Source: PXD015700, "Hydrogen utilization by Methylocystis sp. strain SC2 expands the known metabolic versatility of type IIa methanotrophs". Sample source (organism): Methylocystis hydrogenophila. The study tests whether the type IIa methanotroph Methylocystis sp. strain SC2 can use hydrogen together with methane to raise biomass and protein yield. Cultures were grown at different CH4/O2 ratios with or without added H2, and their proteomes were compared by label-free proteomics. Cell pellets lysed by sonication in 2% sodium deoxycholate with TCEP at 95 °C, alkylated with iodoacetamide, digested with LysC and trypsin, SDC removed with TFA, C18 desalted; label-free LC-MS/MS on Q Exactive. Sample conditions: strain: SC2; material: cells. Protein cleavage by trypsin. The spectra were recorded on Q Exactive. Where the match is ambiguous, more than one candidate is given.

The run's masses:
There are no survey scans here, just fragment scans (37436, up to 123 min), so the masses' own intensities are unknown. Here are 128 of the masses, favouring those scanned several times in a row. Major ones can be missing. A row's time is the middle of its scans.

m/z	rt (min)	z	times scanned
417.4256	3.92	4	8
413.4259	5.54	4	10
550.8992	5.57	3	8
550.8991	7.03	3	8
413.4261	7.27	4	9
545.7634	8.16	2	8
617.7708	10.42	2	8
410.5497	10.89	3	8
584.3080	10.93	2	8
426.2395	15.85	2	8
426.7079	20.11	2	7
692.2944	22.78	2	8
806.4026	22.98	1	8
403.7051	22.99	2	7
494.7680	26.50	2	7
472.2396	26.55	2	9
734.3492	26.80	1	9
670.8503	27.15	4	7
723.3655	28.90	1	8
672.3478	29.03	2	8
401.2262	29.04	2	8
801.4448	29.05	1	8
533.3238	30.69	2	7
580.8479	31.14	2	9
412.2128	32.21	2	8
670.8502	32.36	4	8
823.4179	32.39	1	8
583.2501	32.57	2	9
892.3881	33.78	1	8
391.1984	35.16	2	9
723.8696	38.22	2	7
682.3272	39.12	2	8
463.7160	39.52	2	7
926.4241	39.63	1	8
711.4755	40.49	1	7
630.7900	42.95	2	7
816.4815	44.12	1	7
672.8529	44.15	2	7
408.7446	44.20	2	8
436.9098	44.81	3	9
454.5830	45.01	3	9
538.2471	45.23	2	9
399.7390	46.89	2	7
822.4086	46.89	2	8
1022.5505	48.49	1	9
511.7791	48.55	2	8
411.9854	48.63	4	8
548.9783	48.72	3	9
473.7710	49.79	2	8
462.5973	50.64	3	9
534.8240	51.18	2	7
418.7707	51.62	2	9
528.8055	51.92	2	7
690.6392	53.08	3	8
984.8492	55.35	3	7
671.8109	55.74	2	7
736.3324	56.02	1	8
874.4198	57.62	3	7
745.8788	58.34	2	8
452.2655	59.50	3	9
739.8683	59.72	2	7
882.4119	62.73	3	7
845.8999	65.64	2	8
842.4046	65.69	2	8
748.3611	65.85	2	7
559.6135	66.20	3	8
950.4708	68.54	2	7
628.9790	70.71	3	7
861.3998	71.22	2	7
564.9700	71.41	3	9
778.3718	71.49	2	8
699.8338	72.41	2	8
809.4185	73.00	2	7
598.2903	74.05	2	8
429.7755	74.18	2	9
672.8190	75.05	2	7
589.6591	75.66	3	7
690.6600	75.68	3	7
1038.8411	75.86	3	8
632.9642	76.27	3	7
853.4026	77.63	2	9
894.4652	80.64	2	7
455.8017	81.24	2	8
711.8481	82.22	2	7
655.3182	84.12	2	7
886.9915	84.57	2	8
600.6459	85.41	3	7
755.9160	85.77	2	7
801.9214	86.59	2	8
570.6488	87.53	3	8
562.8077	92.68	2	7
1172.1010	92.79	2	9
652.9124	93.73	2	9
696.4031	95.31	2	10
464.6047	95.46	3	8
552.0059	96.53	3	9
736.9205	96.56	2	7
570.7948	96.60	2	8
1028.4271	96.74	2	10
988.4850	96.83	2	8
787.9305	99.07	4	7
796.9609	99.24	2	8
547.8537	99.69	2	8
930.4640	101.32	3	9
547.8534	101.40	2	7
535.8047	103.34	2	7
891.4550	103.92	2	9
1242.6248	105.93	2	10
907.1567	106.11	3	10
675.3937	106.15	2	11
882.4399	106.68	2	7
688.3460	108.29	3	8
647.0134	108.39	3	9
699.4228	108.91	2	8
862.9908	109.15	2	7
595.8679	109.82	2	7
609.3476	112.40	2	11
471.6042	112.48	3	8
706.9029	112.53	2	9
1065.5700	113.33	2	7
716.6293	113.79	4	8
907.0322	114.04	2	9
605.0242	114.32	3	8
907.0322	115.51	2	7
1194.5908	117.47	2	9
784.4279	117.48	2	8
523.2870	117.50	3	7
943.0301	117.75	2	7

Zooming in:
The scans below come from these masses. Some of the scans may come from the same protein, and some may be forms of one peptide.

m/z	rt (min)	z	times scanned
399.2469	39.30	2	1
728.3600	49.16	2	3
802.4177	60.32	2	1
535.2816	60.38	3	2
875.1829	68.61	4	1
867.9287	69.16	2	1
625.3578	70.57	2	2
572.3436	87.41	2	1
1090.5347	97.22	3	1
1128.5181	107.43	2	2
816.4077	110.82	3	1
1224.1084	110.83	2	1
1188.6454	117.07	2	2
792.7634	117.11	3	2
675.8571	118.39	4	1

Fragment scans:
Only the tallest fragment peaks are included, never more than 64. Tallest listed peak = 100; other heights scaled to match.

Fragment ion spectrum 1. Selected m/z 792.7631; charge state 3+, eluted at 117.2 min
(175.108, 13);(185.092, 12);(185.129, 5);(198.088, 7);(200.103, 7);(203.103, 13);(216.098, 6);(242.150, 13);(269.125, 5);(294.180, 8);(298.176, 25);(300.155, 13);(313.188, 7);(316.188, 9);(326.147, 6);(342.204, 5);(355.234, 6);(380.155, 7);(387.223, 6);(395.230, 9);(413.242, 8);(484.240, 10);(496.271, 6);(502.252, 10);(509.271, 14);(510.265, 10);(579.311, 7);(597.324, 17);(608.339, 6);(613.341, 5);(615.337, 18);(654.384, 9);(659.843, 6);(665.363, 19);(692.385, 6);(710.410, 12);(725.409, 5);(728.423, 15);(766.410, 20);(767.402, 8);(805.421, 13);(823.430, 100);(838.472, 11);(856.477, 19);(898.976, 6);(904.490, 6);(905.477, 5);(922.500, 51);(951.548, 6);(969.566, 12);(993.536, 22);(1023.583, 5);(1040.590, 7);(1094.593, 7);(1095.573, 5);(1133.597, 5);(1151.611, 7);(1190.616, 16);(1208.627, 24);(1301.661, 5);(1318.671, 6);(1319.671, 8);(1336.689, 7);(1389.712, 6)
Ion assignments: 294.18 is y2 +FK | 395.23 is y3 +T | 509.27 is y4 +N | 608.34 is y5 +V | 665.36 is y6 +G | 766.41 is y7 +T | 823.43 is y8 +G | 922.50 is y9 +V | 993.54 is y10 +A | 1094.59 is y11 +T | 1151.61 is y12 +G | 1208.63 is y13 +G | 1336.69 is y14 +Q | 203.10 is b2 +TT | 316.19 is b3 +L | 387.22 is b4 +A | 502.25 is b5 +D | 615.34 is b6 +L | 728.42 is b7 +L | 856.48 is b8 +Q | 969.57 is b9 +L | 1040.59 is b10 +A | 805.42 is y8-H2O | 904.49 is y9-H2O | 905.48 is y9-NH3 | 1133.60 is y12-H2O | 1190.62 is y13-H2O | 1318.67 is y14-H2O | 1319.67 is y14-NH3 | 659.84 is y14-H2O²⁺ | 1389.71 is y15-H2O | 185.09 is b2-H2O | 298.18 is b3-H2O | 484.24 is b5-H2O | 597.32 is b6-H2O | 710.41 is b7-H2O | 838.47 is b8-H2O | 951.55 is b9-H2O | 1023.58 is b10-NH3 | 175.11 is a2 | 185.13 is LA internal | 198.09 is NT-H2O internal | 200.10 is AQ internal | 216.10 is NT internal | 242.15 is LQ internal | 300.16 is LAD internal | 313.19 is QLA internal | 342.20 is DLL internal | 355.23 is LLQ internal | 413.24 is LADL internal
Top candidate: TTLADLLQLAQGGTAVGTGVNTFK 0.99
Source protein: Fumarate hydratase class II (fumC, A0A3G8M7D9, Methylocystis rosea)

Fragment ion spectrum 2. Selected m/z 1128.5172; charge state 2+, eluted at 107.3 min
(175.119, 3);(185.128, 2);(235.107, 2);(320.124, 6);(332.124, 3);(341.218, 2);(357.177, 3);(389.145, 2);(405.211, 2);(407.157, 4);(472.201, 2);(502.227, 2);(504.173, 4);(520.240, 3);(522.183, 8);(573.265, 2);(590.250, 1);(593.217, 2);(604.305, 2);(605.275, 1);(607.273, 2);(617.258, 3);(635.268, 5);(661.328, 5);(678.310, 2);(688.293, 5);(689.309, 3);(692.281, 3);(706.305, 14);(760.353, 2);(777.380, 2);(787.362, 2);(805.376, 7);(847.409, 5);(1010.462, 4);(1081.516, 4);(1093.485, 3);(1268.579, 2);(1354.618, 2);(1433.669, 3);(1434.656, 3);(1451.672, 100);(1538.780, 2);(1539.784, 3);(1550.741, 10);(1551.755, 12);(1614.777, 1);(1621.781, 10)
Ion assignments: 175.12 is y1 +R | 405.21 is y3 +TE | 604.31 is y5 +AQ | 661.33 is y6 +G | 847.41 is y7 +W | 1010.46 is y8 +Y | 1081.52 is y9 +A | 1354.62 is y11 +SW | 1451.67 is y12 +P | 1550.74 is y13 +V | 1621.78 is y14 +A | 407.16 is b4 | 522.18 is b5 +D | 635.27 is b6 +I | 706.31 is b7 +A | 805.38 is b8 +V | 1433.67 is y12-H2O | 1434.66 is y12-NH3 | 332.12 is b3-H2O | 389.15 is b4-H2O | 504.17 is b5-H2O | 617.26 is b6-H2O | 688.29 is b7-H2O | 787.36 is b8-H2O | 607.27 is a6 | 678.31 is a7 | 777.38 is a8 | 185.13 is IA internal | 235.11 is SF internal | 320.12 is FGD internal | 357.18 is GDIA internal | 605.28 is PSWAY internal | 1551.76 is y13 iso1
Top candidate: DSFGDIAVPSWAYWGAQTER 0.99
Source protein: Fumarate hydratase class II (fumC, A0A3G8M7D9, Methylocystis rosea)

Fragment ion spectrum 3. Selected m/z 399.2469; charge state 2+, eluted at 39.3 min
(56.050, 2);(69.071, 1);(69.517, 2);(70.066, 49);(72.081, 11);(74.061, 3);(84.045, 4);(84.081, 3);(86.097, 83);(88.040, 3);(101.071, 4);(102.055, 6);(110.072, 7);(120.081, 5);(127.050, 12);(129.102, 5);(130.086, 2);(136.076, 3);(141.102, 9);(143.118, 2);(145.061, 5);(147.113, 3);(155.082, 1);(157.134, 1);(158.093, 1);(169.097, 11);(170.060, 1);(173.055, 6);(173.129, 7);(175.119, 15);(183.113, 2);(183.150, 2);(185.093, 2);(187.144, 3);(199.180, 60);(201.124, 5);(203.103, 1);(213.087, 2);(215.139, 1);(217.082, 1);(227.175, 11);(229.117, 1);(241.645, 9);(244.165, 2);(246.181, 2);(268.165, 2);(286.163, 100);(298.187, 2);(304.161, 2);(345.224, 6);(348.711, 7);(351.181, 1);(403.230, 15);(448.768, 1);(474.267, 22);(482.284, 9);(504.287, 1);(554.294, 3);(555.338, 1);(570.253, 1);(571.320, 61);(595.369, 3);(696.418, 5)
Ion assignments: 175.12 is y1 +R | 304.16 is y2 +E | 403.23 is y3 +V | 474.27 is y4 +A | 571.32 is y5 +P | 286.16 is y5²⁺ | 227.18 is b2 +LI | 158.09 is y1-NH3 | 554.29 is y5-NH3 | 199.18 is a2 | 141.10 is PA-CO internal | 169.10 is PA internal | 201.12 is VE-CO internal | 229.12 is VE internal | 268.17 is PAV internal | 70.07 is P immonium | 72.08 is V immonium | 84.05 is E-H2O immonium | 86.10 is L/I immonium | 102.06 is E immonium
Top candidate: LIPAVER 0.65; alternatively LLPAVER 0.20
The sequence fits with Ile and with Leu.
Source protein: Fumarate hydratase class II (fumC, A0A3G8M7D9, Methylocystis rosea)

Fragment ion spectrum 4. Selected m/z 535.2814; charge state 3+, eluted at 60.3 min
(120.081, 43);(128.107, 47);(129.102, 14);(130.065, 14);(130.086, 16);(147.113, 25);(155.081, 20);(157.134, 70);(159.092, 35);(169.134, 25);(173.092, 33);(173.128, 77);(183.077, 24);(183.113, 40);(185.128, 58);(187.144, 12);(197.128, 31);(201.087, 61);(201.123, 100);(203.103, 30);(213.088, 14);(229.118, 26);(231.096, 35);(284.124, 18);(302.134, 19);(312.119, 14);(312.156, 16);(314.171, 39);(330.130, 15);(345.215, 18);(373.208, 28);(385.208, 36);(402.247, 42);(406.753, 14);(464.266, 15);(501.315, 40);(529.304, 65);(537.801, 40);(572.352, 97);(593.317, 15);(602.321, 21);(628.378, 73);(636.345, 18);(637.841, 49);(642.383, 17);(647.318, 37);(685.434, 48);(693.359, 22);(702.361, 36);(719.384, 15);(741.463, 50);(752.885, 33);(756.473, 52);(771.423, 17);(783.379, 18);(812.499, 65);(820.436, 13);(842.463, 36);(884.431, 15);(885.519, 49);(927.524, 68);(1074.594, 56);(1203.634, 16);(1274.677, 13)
Ion assignments: 147.11 is y1 +K | 373.21 is y3 +PE | 529.30 is y4 +R | 628.38 is y5 +V | 741.46 is y6 +I | 812.50 is y7 +A | 406.75 is y7²⁺ | 927.52 is y8 +D | 464.27 is y8²⁺ | 1074.59 is y9 +F | 537.80 is y9²⁺ | 1203.63 is y10 +E | 602.32 is y10²⁺ | 1274.68 is y11 +A | 637.84 is y11²⁺ | 702.36 is y12²⁺ +E | 752.89 is y13²⁺ +T | 201.12 is b2 +VT | 129.10 is y1-H2O | 130.09 is y1-NH3 | 593.32 is y10-H2O²⁺ | 693.36 is y12-H2O²⁺ | 183.11 is b2-H2O | 312.16 is b3-H2O | 173.13 is a2 | 157.13 is AI-CO internal | 173.09 is EA-CO internal | 183.08 is EA-H2O internal | 185.13 is AI internal | 201.09 is EA internal | 203.10 is TE-CO internal | 213.09 is TE-H2O internal | 231.10 is TE internal | 284.12 is TEA-H2O internal | 302.13 is TEA internal | 312.12 is EAE-H2O internal | 330.13 is EAE internal | 120.08 is F immonium
Top candidate: VTEAEFDAIVRPEK 0.99
Source protein: a variant or close relative of Fumarate hydratase class II (fumC, A0A3G8M7D9, Methylocystis rosea)

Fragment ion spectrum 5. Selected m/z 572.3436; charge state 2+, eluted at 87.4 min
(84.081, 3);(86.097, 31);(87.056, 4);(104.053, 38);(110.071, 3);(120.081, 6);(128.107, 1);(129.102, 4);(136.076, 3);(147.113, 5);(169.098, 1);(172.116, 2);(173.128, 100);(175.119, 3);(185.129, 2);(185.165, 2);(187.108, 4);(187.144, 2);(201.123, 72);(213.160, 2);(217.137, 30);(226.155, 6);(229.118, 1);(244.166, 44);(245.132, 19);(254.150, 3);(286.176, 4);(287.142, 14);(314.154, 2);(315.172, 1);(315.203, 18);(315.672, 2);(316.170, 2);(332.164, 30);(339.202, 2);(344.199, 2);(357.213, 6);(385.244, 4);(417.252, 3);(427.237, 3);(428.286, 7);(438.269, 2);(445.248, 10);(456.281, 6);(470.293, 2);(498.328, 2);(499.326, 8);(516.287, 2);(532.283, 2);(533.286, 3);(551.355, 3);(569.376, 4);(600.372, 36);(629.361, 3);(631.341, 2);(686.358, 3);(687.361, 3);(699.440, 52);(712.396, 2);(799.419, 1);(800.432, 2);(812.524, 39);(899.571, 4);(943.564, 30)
Ion assignments: 147.11 is y1 +K | 244.17 is y2 +P | 315.20 is y3 +A | 428.29 is y4 +L | 499.33 is y5 +A | 600.37 is y6 +T | 699.44 is y7 +V | 812.52 is y8 +L | 943.56 is y9 +M | 201.12 is b2 +SL | 332.16 is b3 +M | 445.25 is b4 +L | 129.10 is y1-H2O | 226.16 is y2-H2O | 314.15 is b3-H2O | 427.24 is b4-H2O | 173.13 is a2 | 417.25 is a4 | 169.10 is AP internal | 185.13 is AL internal | 185.17 is LV-CO internal | 213.16 is LV internal | 217.14 is LM-CO internal | 245.13 is LM internal | 286.18 is TAL internal | 344.20 is MLV internal | 357.21 is TALA internal | 385.24 is LVTA internal | 84.08 is K-NH3 immonium | 86.10 is L/I immonium | 104.05 is M immonium
Top candidate: SLMLVTALAPK 0.99
Source protein: Fumarate hydratase class II (fumC, A0A3G8M7D9, Methylocystis rosea)

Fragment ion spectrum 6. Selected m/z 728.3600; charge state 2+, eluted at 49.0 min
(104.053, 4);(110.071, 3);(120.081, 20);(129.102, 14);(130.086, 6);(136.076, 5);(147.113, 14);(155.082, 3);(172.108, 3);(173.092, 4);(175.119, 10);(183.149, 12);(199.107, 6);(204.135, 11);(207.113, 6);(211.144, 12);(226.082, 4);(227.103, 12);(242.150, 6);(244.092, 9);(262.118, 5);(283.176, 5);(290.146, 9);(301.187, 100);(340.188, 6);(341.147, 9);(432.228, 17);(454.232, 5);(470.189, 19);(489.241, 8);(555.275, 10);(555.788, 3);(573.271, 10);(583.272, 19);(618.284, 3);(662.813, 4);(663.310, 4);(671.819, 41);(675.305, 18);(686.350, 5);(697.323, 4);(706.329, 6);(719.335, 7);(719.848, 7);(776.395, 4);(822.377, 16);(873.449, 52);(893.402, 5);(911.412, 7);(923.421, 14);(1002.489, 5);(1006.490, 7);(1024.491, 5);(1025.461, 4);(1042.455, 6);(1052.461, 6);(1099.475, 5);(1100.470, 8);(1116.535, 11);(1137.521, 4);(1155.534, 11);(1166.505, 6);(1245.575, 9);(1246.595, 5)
Ion assignments: 147.11 is y1 +K | 204.14 is y2 +G | 301.19 is y3 +P | 432.23 is y4 +M | 776.40 is y8 | 873.45 is y9 +P | 1002.49 is y10 +E | 1116.54 is y11 +N | 1245.58 is y12 +E | 671.82 is y13²⁺ +P | 211.14 is b2 +LP | 340.19 is b3 +E | 454.23 is b4 +N | 583.27 is b5 +E | 911.41 is b9 | 1024.49 is b10 +I | 1155.53 is b11 +M | 129.10 is y1-H2O | 130.09 is y1-NH3 | 283.18 is y3-H2O | 662.81 is y13-H2O²⁺ | 719.34 is b7-H2O | 893.40 is b9-H2O | 1006.49 is b10-H2O | 1137.52 is b11-H2O | 183.15 is a2 | 555.28 is a5 | 719.85 is prec-NH3²⁺ | 155.08 is PG internal | 199.11 is PE-CO internal | 226.08 is EN-H2O internal | 227.10 is PE internal | 244.09 is EN internal | 341.15 is PEN internal | 470.19 is PENE internal | 573.27 is PGSSIM internal | 104.05 is M immonium | 663.31 is y13-H2O²⁺ iso1
Top candidate: LPENEPGSSIMPGK 0.99
Source protein: Fumarate hydratase class II (fumC, A0A3G8M7D9, Methylocystis rosea)

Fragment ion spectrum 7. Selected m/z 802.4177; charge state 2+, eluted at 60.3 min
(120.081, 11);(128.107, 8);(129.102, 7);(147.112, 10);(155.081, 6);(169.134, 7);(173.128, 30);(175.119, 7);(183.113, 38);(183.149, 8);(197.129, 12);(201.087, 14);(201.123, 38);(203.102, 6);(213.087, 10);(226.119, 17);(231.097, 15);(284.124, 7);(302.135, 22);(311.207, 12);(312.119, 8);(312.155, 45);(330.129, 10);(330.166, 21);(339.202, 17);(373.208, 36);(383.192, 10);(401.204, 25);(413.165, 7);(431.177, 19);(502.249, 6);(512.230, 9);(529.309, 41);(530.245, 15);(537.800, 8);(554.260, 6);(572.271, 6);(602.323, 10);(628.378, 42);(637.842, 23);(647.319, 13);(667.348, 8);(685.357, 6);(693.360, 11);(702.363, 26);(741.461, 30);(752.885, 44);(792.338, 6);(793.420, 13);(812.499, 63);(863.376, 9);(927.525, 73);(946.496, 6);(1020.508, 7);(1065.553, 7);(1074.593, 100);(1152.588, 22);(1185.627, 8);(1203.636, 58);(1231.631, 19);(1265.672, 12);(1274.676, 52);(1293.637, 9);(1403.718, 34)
The same neutral mass as scan 4, in a different charge state and at about the same time. The peaks in common include that scan's y9, y9²⁺, y10, y10²⁺, y11, y11²⁺, y12²⁺ and y13²⁺.
Ion assignments: 147.11 is y1 +K | 373.21 is y3 +PE | 529.31 is y4 +R | 628.38 is y5 +V | 741.46 is y6 +I | 812.50 is y7 +A | 927.53 is y8 +D | 1074.59 is y9 +F | 537.80 is y9²⁺ | 1203.64 is y10 +E | 602.32 is y10²⁺ | 1274.68 is y11 +A | 637.84 is y11²⁺ | 1403.72 is y12 +E | 702.36 is y12²⁺ | 752.89 is y13²⁺ +T | 201.12 is b2 +VT | 330.17 is b3 +E | 401.20 is b4 +A | 530.25 is b5 +E | 792.34 is b7 +FD | 863.38 is b8 +A | 1231.63 is b11 +IVR | 129.10 is y1-H2O | 1185.63 is y10-H2O | 693.36 is y12-H2O²⁺ | 183.11 is b2-H2O | 312.16 is b3-H2O | 383.19 is b4-H2O | 512.23 is b5-H2O | 173.13 is a2 | 502.25 is a5 | 793.42 is prec-H2O²⁺ | 201.09 is EA internal | 203.10 is TE-CO internal | 213.09 is TE-H2O internal | 231.10 is TE internal | 284.12 is TEA-H2O internal | 302.14 is TEA internal | 312.12 is EAE-H2O internal | 330.13 is EAE internal | 431.18 is TEAE internal | 120.08 is F immonium
Top candidate: VTEAEFDAIVRPEK 0.99
Source protein: a variant or close relative of Fumarate hydratase class II (fumC, A0A3G8M7D9, Methylocystis rosea)

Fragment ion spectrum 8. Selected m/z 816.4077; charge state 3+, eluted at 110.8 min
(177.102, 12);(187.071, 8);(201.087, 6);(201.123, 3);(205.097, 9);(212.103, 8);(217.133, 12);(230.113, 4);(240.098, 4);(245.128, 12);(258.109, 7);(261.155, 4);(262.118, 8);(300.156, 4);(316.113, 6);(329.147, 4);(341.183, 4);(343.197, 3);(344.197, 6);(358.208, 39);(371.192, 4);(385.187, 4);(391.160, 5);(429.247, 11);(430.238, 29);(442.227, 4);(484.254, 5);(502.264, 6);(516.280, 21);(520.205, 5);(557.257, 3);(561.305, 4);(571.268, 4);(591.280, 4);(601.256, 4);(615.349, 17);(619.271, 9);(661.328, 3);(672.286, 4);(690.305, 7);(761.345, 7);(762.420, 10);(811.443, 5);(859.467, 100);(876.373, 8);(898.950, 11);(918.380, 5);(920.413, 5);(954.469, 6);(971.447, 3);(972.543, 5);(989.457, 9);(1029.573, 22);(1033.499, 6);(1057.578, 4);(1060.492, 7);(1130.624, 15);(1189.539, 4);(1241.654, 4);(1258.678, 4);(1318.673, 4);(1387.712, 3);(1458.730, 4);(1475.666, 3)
Ion assignments: 261.16 is y2 +NK | 358.21 is y3 +P | 429.25 is y4 +A | 516.28 is y5 +S | 615.35 is y6 +V | 762.42 is y7 +F | 859.47 is y8 +P | 430.24 is y8²⁺ | 972.54 is y9 +L | 1029.57 is y10 +G | 1130.62 is y11 +T | 1258.68 is y12 +Q | 1387.71 is y13 +E | 205.10 is b2 +GF | 262.12 is b3 +G | 391.16 is b4 +E | 520.21 is b5 +E | 619.27 is b6 +V | 690.31 is b7 +A | 761.35 is b8 +A | 876.37 is b9 +D | 989.46 is b10 +I | 1060.49 is b11 +A | 1189.54 is b12 +E | 1475.67 is b15 +QTG | 341.18 is y3-NH3 | 1241.65 is y12-NH3 | 601.26 is b6-H2O | 971.45 is b10-H2O | 177.10 is a2 | 591.28 is a6 | 187.07 is GE internal | 201.09 is AE internal | 212.10 is PN internal | 217.13 is PF-CO internal | 230.11 is QT internal | 240.10 is EQ-H2O internal | 245.13 is PF internal | 258.11 is EQ internal | 300.16 is EVA internal | 316.11 is GEE internal | 329.15 is AEQ internal | 344.20 is PFV internal | 371.19 is EVAA internal | 442.23 is IAEQ internal | 502.26 is PFVSA internal
Top candidate: GFGEEVAADIAEQTGLPFVSAPNK 0.99
Source protein: Fumarate hydratase class II (fumC, A0A3G8M7D9, Methylocystis rosea)

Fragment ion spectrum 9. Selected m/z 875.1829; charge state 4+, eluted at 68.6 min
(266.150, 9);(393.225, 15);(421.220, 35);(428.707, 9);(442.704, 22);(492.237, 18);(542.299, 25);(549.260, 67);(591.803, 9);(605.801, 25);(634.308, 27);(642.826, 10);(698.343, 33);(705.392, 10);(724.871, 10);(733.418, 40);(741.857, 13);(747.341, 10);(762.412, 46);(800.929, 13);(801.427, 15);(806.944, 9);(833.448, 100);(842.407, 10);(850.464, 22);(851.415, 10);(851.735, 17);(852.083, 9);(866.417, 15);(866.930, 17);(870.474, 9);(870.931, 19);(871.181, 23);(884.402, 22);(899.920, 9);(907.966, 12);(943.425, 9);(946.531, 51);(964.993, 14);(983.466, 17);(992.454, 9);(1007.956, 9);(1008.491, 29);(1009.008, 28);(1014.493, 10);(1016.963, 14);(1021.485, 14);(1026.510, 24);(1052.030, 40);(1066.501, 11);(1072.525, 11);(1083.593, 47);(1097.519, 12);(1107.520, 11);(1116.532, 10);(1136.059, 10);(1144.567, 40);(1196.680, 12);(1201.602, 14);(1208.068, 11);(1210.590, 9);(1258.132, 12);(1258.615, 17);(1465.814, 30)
Ion assignments: 705.39 is y7 | 762.41 is y8 +G | 833.45 is y9 +A | 946.53 is y10 +I | 1083.59 is y11 +H | 542.30 is y11²⁺ | 1196.68 is y12 +I | 1465.81 is y15 +PTA | 733.42 is y15²⁺ | 806.94 is y16²⁺ +F | 850.46 is y17²⁺ +S | 907.97 is y18²⁺ +D | 964.99 is y19²⁺ +N | 1052.03 is y21²⁺ +SS | 1144.57 is y23²⁺ +GQ | 1258.13 is y25²⁺ +NL | 1026.51 is y30³⁺ | 421.22 is b4 | 747.34 is b7 +PND | 884.40 is b8 +H | 442.70 is b8²⁺ | 983.47 is b9 +V | 492.24 is b9²⁺ | 1097.52 is b10 +N | 549.26 is b10²⁺ | 1210.59 is b11 +L | 605.80 is b11²⁺ | 634.31 is b12²⁺ +G | 698.34 is b13²⁺ +Q | 741.86 is b14²⁺ +S | 842.41 is b16²⁺ +SN | 899.92 is b17²⁺ +D | 943.43 is b18²⁺ +S | 1016.96 is b19²⁺ +F | 1208.07 is b23²⁺ | 851.42 is b24³⁺ +H | 1136.06 is y23-NH3²⁺ | 266.15 is b3-H2O | 1007.96 is b19-H2O²⁺ | 393.23 is a4 | 870.93 is prec-NH3⁴⁺ | 871.18 is prec-NH3⁴⁺ iso1
Top candidate: SPVHPNDHVNLGQSSNDSFPTAIHIAGATTISGR 0.99
Source protein: Fumarate hydratase class II (fumC, A0A3G8M7D9, Methylocystis rosea)

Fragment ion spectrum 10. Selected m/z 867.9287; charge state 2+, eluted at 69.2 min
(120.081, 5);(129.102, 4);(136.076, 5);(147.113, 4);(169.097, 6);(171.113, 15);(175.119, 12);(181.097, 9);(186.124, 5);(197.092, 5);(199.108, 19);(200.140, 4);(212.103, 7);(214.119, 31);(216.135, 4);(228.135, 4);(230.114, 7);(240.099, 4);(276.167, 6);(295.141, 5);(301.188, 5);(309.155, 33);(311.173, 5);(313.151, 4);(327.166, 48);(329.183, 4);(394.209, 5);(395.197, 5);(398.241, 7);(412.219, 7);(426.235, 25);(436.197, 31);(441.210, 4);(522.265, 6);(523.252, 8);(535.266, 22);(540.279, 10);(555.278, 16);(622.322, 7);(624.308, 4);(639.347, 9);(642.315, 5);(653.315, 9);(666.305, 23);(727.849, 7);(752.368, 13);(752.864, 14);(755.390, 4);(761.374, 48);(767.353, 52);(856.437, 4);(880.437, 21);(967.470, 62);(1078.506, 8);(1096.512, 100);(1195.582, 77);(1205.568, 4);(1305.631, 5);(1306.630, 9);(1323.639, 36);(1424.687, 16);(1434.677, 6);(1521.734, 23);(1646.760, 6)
Ion assignments: 175.12 is y1 +R | 276.17 is y2 +T | 436.20 is y3 +C(cam) | 535.27 is y4 +V | 666.31 is y5 +M | 767.35 is y6 +T | 880.44 is y7 +L | 967.47 is y8 +S | 1096.51 is y9 +E | 1195.58 is y10 +V | 1323.64 is y11 +Q | 1424.69 is y12 +T | 1521.73 is y13 +P | 761.37 is y13²⁺ | 214.12 is b2 +VN | 311.17 is b3 +P | 412.22 is b4 +T | 540.28 is b5 +Q | 639.35 is b6 +V | 1078.51 is y9-H2O | 1305.63 is y11-H2O | 653.32 is y11-H2O²⁺ | 752.37 is y13-H2O²⁺ | 752.86 is y13-NH3²⁺ | 197.09 is b2-NH3 | 394.21 is b4-H2O | 395.20 is b4-NH3 | 522.27 is b5-H2O | 523.25 is b5-NH3 | 622.32 is b6-NH3 | 186.12 is a2 | 171.11 is PT-CO internal | 181.10 is PT-H2O internal | 199.11 is PT internal | 200.14 is QV-CO internal | 212.10 is NP internal | 228.14 is QV internal | 230.11 is TQ internal | 295.14 is NPT-H2O internal | 309.16 is PTQ-H2O internal | 313.15 is NPT internal | 327.17 is PTQ internal | 329.18 is TQV internal | 426.24 is PTQV internal | 441.21 is NPTQ internal | 555.28 is PTQVE internal
Top candidate: VNPTQVESLTMVC(cam)TR 0.99
Source protein: Fumarate hydratase class II (fumC, A0A3G8M7D9, Methylocystis rosea)

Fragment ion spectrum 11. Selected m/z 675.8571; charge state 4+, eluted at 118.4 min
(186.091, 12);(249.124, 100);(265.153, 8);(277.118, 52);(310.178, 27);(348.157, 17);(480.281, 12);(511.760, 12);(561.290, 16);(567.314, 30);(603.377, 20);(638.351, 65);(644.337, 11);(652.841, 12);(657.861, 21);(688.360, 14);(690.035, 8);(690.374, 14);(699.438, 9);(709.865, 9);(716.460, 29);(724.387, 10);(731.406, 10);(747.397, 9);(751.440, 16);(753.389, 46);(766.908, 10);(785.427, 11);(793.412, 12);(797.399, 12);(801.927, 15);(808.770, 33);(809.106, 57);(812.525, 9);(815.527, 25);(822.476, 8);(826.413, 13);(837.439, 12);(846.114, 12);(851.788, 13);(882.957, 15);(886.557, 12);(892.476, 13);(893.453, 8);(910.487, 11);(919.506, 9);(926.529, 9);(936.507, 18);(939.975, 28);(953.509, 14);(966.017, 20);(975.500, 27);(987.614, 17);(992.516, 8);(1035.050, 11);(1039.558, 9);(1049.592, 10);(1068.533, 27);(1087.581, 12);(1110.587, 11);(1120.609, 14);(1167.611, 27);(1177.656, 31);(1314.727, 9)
Ion assignments: 310.18 is y2 +YK | 480.28 is y4 +GL | 567.31 is y5 +S | 638.35 is y6 +A | 751.44 is y7 +L | 822.48 is y8 +A | 936.51 is y9 +N | 1049.59 is y10 +L | 1177.66 is y12 +GA | 1314.73 is y13 +H | 657.86 is y13²⁺ | 766.91 is y15²⁺ +FA | 966.02 is y19²⁺ | 690.04 is y20³⁺ +H | 1120.61 is y22²⁺ +AT | 747.40 is y22³⁺ | 808.77 is y24³⁺ +AL | 851.79 is y25³⁺ +E | 277.12 is b2 +FE | 348.16 is b3 +A | 826.41 is b16²⁺ | 882.96 is b17²⁺ +L | 939.98 is b18²⁺ +N | 975.50 is b19²⁺ +A | 688.36 is b20³⁺ +L | 753.39 is b14-H2O²⁺ | 249.12 is a2 | 690.37 is y20³⁺ iso1 | 809.11 is y24³⁺ iso1
Top candidate: FEALATHDAIVFAHGALNALASGLYK 0.99
Source protein: Fumarate hydratase class II (fumC, A0A3G8M7D9, Methylocystis rosea)

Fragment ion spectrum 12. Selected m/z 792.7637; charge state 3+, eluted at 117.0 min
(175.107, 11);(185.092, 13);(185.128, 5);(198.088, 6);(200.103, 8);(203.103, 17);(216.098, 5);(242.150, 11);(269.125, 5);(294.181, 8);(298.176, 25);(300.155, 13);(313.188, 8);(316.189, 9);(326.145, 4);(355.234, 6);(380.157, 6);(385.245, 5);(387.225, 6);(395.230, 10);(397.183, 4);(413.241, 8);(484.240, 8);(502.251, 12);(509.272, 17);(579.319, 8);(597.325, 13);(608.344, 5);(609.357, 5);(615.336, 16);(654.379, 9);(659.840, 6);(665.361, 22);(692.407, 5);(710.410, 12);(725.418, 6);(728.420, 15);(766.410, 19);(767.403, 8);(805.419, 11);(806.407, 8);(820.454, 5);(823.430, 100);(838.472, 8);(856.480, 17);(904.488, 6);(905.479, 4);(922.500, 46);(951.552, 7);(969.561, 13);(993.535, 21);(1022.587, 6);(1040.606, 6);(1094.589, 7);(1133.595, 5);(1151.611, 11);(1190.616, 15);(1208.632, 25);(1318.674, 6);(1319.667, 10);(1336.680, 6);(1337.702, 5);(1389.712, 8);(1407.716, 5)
Same precursor as scan 1 and at about the same time. Recurring here: scan 1's y7, y8, y9, y10, y11, y12, y13 and y14.
Ion assignments: 294.18 is y2 +FK | 395.23 is y3 +T | 509.27 is y4 +N | 608.34 is y5 +V | 665.36 is y6 +G | 766.41 is y7 +T | 823.43 is y8 +G | 922.50 is y9 +V | 993.54 is y10 +A | 1094.59 is y11 +T | 1151.61 is y12 +G | 1208.63 is y13 +G | 1336.68 is y14 +Q | 1407.72 is y15 +A | 203.10 is b2 +TT | 316.19 is b3 +L | 387.23 is b4 +A | 502.25 is b5 +D | 615.34 is b6 +L | 728.42 is b7 +L | 856.48 is b8 +Q | 969.56 is b9 +L | 1040.61 is b10 +A | 805.42 is y8-H2O | 806.41 is y8-NH3 | 904.49 is y9-H2O | 905.48 is y9-NH3 | 1133.60 is y12-H2O | 1190.62 is y13-H2O | 1318.67 is y14-H2O | 1319.67 is y14-NH3 | 659.84 is y14-H2O²⁺ | 1389.71 is y15-H2O | 185.09 is b2-H2O | 298.18 is b3-H2O | 484.24 is b5-H2O | 597.33 is b6-H2O | 710.41 is b7-H2O | 838.47 is b8-H2O | 951.55 is b9-H2O | 1022.59 is b10-H2O | 175.11 is a2 | 185.13 is LA internal | 198.09 is NT-H2O internal | 200.10 is AQ internal | 216.10 is NT internal | 242.15 is LQ internal | 300.16 is LAD internal | 313.19 is QLA internal | 355.23 is LLQ internal | 413.24 is LADL internal
Top candidate: TTLADLLQLAQGGTAVGTGVNTFK 0.99
Source protein: Fumarate hydratase class II (fumC, A0A3G8M7D9, Methylocystis rosea)

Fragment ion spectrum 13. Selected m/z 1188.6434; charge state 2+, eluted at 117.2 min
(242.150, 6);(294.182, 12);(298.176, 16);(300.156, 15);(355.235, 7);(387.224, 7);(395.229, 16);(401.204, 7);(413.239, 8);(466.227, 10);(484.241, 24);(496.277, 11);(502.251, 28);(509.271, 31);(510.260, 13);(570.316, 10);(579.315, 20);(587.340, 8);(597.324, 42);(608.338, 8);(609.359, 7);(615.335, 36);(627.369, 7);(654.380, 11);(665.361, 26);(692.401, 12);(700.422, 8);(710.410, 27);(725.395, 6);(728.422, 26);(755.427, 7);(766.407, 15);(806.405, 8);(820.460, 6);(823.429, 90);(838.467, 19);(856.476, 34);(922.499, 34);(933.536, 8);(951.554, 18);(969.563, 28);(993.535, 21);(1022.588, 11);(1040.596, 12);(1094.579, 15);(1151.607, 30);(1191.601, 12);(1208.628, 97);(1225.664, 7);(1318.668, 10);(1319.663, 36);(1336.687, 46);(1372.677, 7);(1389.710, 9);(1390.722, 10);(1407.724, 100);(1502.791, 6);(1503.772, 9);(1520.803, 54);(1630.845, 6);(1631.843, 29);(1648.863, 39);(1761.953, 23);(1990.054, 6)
The same neutral mass as scan 12, at another charge and at about the same time. Recurring here: scan 12's y8, y9, y10, y11, y12, y13, y14 and y15.
Ion assignments: 294.18 is y2 +FK | 395.23 is y3 +T | 509.27 is y4 +N | 608.34 is y5 +V | 665.36 is y6 +G | 766.41 is y7 +T | 823.43 is y8 +G | 922.50 is y9 +V | 993.54 is y10 +A | 1094.58 is y11 +T | 1151.61 is y12 +G | 1208.63 is y13 +G | 1336.69 is y14 +Q | 1407.72 is y15 +A | 1520.80 is y16 +L | 1648.86 is y17 +Q | 1761.95 is y18 +L | 1990.05 is y20 +DL | 387.22 is b4 | 502.25 is b5 +D | 615.34 is b6 +L | 728.42 is b7 +L | 856.48 is b8 +Q | 969.56 is b9 +L | 1040.60 is b10 +A | 806.41 is y8-NH3 | 1191.60 is y13-NH3 | 1318.67 is y14-H2O | 1319.66 is y14-NH3 | 1389.71 is y15-H2O | 1502.79 is y16-H2O | 1503.77 is y16-NH3 | 1630.85 is y17-H2O | 1631.84 is y17-NH3 | 298.18 is b3-H2O | 484.24 is b5-H2O | 597.32 is b6-H2O | 710.41 is b7-H2O | 838.47 is b8-H2O | 951.55 is b9-H2O | 1022.59 is b10-H2O | 587.34 is a6 | 700.42 is a7 | 242.15 is LQ internal | 300.16 is LAD internal | 355.24 is LLQ internal | 401.20 is TLAD internal | 413.24 is LADL internal | 1390.72 is y15-H2O iso1
Top candidate: TTLADLLQLAQGGTAVGTGVNTFK 0.99
Source protein: Fumarate hydratase class II (fumC, A0A3G8M7D9, Methylocystis rosea)

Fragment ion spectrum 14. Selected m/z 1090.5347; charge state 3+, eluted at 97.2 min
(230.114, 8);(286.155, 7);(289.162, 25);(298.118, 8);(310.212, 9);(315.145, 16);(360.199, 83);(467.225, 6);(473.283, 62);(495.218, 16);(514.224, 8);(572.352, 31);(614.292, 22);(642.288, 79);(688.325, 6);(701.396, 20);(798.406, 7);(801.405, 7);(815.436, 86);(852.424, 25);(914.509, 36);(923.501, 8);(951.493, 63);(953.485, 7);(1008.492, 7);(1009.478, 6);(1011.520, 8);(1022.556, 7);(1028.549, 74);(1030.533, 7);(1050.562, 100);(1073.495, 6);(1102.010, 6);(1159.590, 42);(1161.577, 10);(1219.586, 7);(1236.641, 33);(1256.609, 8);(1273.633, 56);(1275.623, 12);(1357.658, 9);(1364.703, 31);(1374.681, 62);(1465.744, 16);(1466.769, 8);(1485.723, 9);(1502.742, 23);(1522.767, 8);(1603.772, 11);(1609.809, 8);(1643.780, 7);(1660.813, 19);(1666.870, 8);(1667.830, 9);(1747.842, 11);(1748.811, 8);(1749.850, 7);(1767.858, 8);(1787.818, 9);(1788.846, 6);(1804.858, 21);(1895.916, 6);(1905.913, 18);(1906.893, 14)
Ion assignments: 289.16 is y2 +NR | 360.20 is y3 +A | 473.28 is y4 +I | 572.35 is y5 +V | 701.40 is y6 +E | 815.44 is y7 +N | 914.51 is y8 +V | 1028.55 is y9 +N | 1159.59 is y10 +M | 1273.63 is y11 +N | 1374.68 is y12 +T | 1502.74 is y13 +Q | 1603.77 is y14 +T | 1660.81 is y15 +G | 1747.84 is y16 +S | 1804.86 is y17 +G | 1905.91 is y18 +T | 495.22 is b4 | 642.29 is b5 +F | 852.42 is b7 +PL | 951.49 is b8 +V | 1050.56 is b9 +V | 1236.64 is b10 +W | 1364.70 is b11 +Q | 1465.74 is b12 +T | 1522.77 is b13 +G | 1609.81 is b14 +S | 1767.86 is b16 +GT | 1895.92 is b17 +Q | 798.41 is y7-NH3 | 1011.52 is y9-NH3 | 1256.61 is y11-NH3 | 1357.66 is y12-NH3 | 1485.72 is y13-NH3 | 1643.78 is y15-NH3 | 1787.82 is y17-NH3 | 1008.49 is y19-H2O²⁺ | 1102.01 is y20-NH3²⁺ | 1749.85 is b16-H2O | 1219.59 is b22-NH3²⁺ | 467.23 is a4 | 614.29 is a5 | 923.50 is a8 | 230.11 is QT internal | 286.16 is VW internal | 310.21 is PLV internal | 315.15 is WQ internal
Top candidate: LDEHFPLVVWQTGSGTQTNMNVNEVIANR 0.99
Source protein: Fumarate hydratase class II (fumC, A0A3G8M7D9, Methylocystis rosea)

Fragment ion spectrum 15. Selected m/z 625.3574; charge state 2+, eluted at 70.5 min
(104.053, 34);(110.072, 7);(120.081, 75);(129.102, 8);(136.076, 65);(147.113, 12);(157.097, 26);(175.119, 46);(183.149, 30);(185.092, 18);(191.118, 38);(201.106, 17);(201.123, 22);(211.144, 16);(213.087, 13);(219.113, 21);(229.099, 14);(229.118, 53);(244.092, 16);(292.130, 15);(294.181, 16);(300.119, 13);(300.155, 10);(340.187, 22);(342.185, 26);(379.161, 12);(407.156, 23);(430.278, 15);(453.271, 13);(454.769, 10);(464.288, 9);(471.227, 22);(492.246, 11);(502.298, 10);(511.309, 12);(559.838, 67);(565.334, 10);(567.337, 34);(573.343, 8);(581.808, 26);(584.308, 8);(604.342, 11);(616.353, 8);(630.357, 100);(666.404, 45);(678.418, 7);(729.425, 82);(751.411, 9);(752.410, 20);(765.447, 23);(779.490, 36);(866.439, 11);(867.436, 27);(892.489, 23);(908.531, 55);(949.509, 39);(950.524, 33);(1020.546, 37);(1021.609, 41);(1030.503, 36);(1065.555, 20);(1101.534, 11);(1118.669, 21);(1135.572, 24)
Ion assignments: 175.12 is y1 +R | 430.28 is y4 +ALA | 567.34 is y5 +H | 666.40 is y6 +V | 779.49 is y7 +I | 908.53 is y8 +E | 454.77 is y8²⁺ | 1021.61 is y9 +I | 511.31 is y9²⁺ | 1118.67 is y10 +P | 559.84 is y10²⁺ | 229.10 is b2 +MP | 342.19 is b3 +I | 471.23 is b4 +E | 584.31 is b5 +I | 201.11 is a2 | 616.35 is prec-H2O²⁺ | 340.19 is PIE internal | 453.27 is PIEI internal | 104.05 is M immonium | 110.07 is H immonium
Top candidate: MPIEIVHALAR 0.99
Source protein: Fumarate hydratase class II (fumC, A0A3G8M7D9, Methylocystis rosea)

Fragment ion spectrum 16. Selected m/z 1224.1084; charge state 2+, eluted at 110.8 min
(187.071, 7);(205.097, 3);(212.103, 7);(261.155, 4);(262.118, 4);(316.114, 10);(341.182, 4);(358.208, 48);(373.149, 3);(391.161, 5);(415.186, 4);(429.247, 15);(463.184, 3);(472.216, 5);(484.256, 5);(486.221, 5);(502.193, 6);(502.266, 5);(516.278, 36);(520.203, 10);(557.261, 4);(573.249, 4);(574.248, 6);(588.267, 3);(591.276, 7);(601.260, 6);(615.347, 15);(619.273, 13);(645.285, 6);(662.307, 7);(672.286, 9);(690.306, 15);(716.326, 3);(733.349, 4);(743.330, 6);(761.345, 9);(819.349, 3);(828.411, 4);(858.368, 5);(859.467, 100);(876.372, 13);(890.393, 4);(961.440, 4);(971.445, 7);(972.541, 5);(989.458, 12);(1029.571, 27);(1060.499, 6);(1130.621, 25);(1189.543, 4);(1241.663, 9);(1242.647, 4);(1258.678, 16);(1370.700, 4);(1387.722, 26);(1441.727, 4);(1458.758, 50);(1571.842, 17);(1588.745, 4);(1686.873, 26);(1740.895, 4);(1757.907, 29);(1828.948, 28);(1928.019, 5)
The same neutral mass as scan 8, in a different charge state and at about the same time. The peaks in common include that scan's y4, y5, y6, y8, y10, y11, y12 and y13.
Ion assignments: 261.16 is y2 +NK | 358.21 is y3 +P | 429.25 is y4 +A | 516.28 is y5 +S | 615.35 is y6 +V | 859.47 is y8 +PF | 1029.57 is y10 +GL | 1130.62 is y11 +T | 1258.68 is y12 +Q | 1387.72 is y13 +E | 1458.76 is y14 +A | 1571.84 is y15 +I | 1686.87 is y16 +D | 1757.91 is y17 +A | 1828.95 is y18 +A | 1928.02 is y19 +V | 205.10 is b2 +GF | 262.12 is b3 +G | 391.16 is b4 +E | 520.20 is b5 +E | 619.27 is b6 +V | 690.31 is b7 +A | 761.35 is b8 +A | 876.37 is b9 +D | 989.46 is b10 +I | 1060.50 is b11 +A | 1189.54 is b12 +E | 1588.75 is b16 | 341.18 is y3-NH3 | 1241.66 is y12-NH3 | 1370.70 is y13-NH3 | 1441.73 is y14-NH3 | 1740.90 is y17-NH3 | 373.15 is b4-H2O | 502.19 is b5-H2O | 601.26 is b6-H2O | 743.33 is b8-H2O | 858.37 is b9-H2O | 971.45 is b10-H2O | 591.28 is a6 | 733.35 is a8 | 187.07 is GE internal | 212.10 is PN internal | 316.11 is GEE internal | 463.18 is FGEE internal | 502.27 is PFVSA internal
Top candidate: GFGEEVAADIAEQTGLPFVSAPNK 0.99
Source protein: Fumarate hydratase class II (fumC, A0A3G8M7D9, Methylocystis rosea)

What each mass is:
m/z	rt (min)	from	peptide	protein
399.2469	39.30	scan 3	LIPAVER (I or L uncertain)	fumC
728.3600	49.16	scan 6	LPENEPGSSIMPGK	fumC
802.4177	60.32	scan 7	VTEAEFDAIVRPEK	a variant or close relative of fumC
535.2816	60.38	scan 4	VTEAEFDAIVRPEK	a variant or close relative of fumC
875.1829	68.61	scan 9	SPVHPNDHVNLGQSSNDSFPTAIHIAGATTISGR	fumC
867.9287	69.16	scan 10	VNPTQVESLTMVC(cam)TR	fumC
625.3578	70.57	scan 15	MPIEIVHALAR	fumC
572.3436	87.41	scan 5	SLMLVTALAPK	fumC
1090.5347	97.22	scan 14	LDEHFPLVVWQTGSGTQTNMNVNEVIANR	fumC
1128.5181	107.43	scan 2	DSFGDIAVPSWAYWGAQTER	fumC
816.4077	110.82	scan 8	GFGEEVAADIAEQTGLPFVSAPNK	fumC
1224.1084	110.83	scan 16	GFGEEVAADIAEQTGLPFVSAPNK	fumC
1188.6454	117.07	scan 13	TTLADLLQLAQGGTAVGTGVNTFK	fumC
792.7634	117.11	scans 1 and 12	TTLADLLQLAQGGTAVGTGVNTFK	fumC
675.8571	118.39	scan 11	FEALATHDAIVFAHGALNALASGLYK	fumC

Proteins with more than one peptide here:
- Scans 1, 2, 3, 4, 5, 6, 7, 8, 9, 10, 11, 12, 13, 14, 15 and 16: 12 peptides of Fumarate hydratase class II (fumC, A0A3G8M7D9, Methylocystis rosea) or of its close relatives.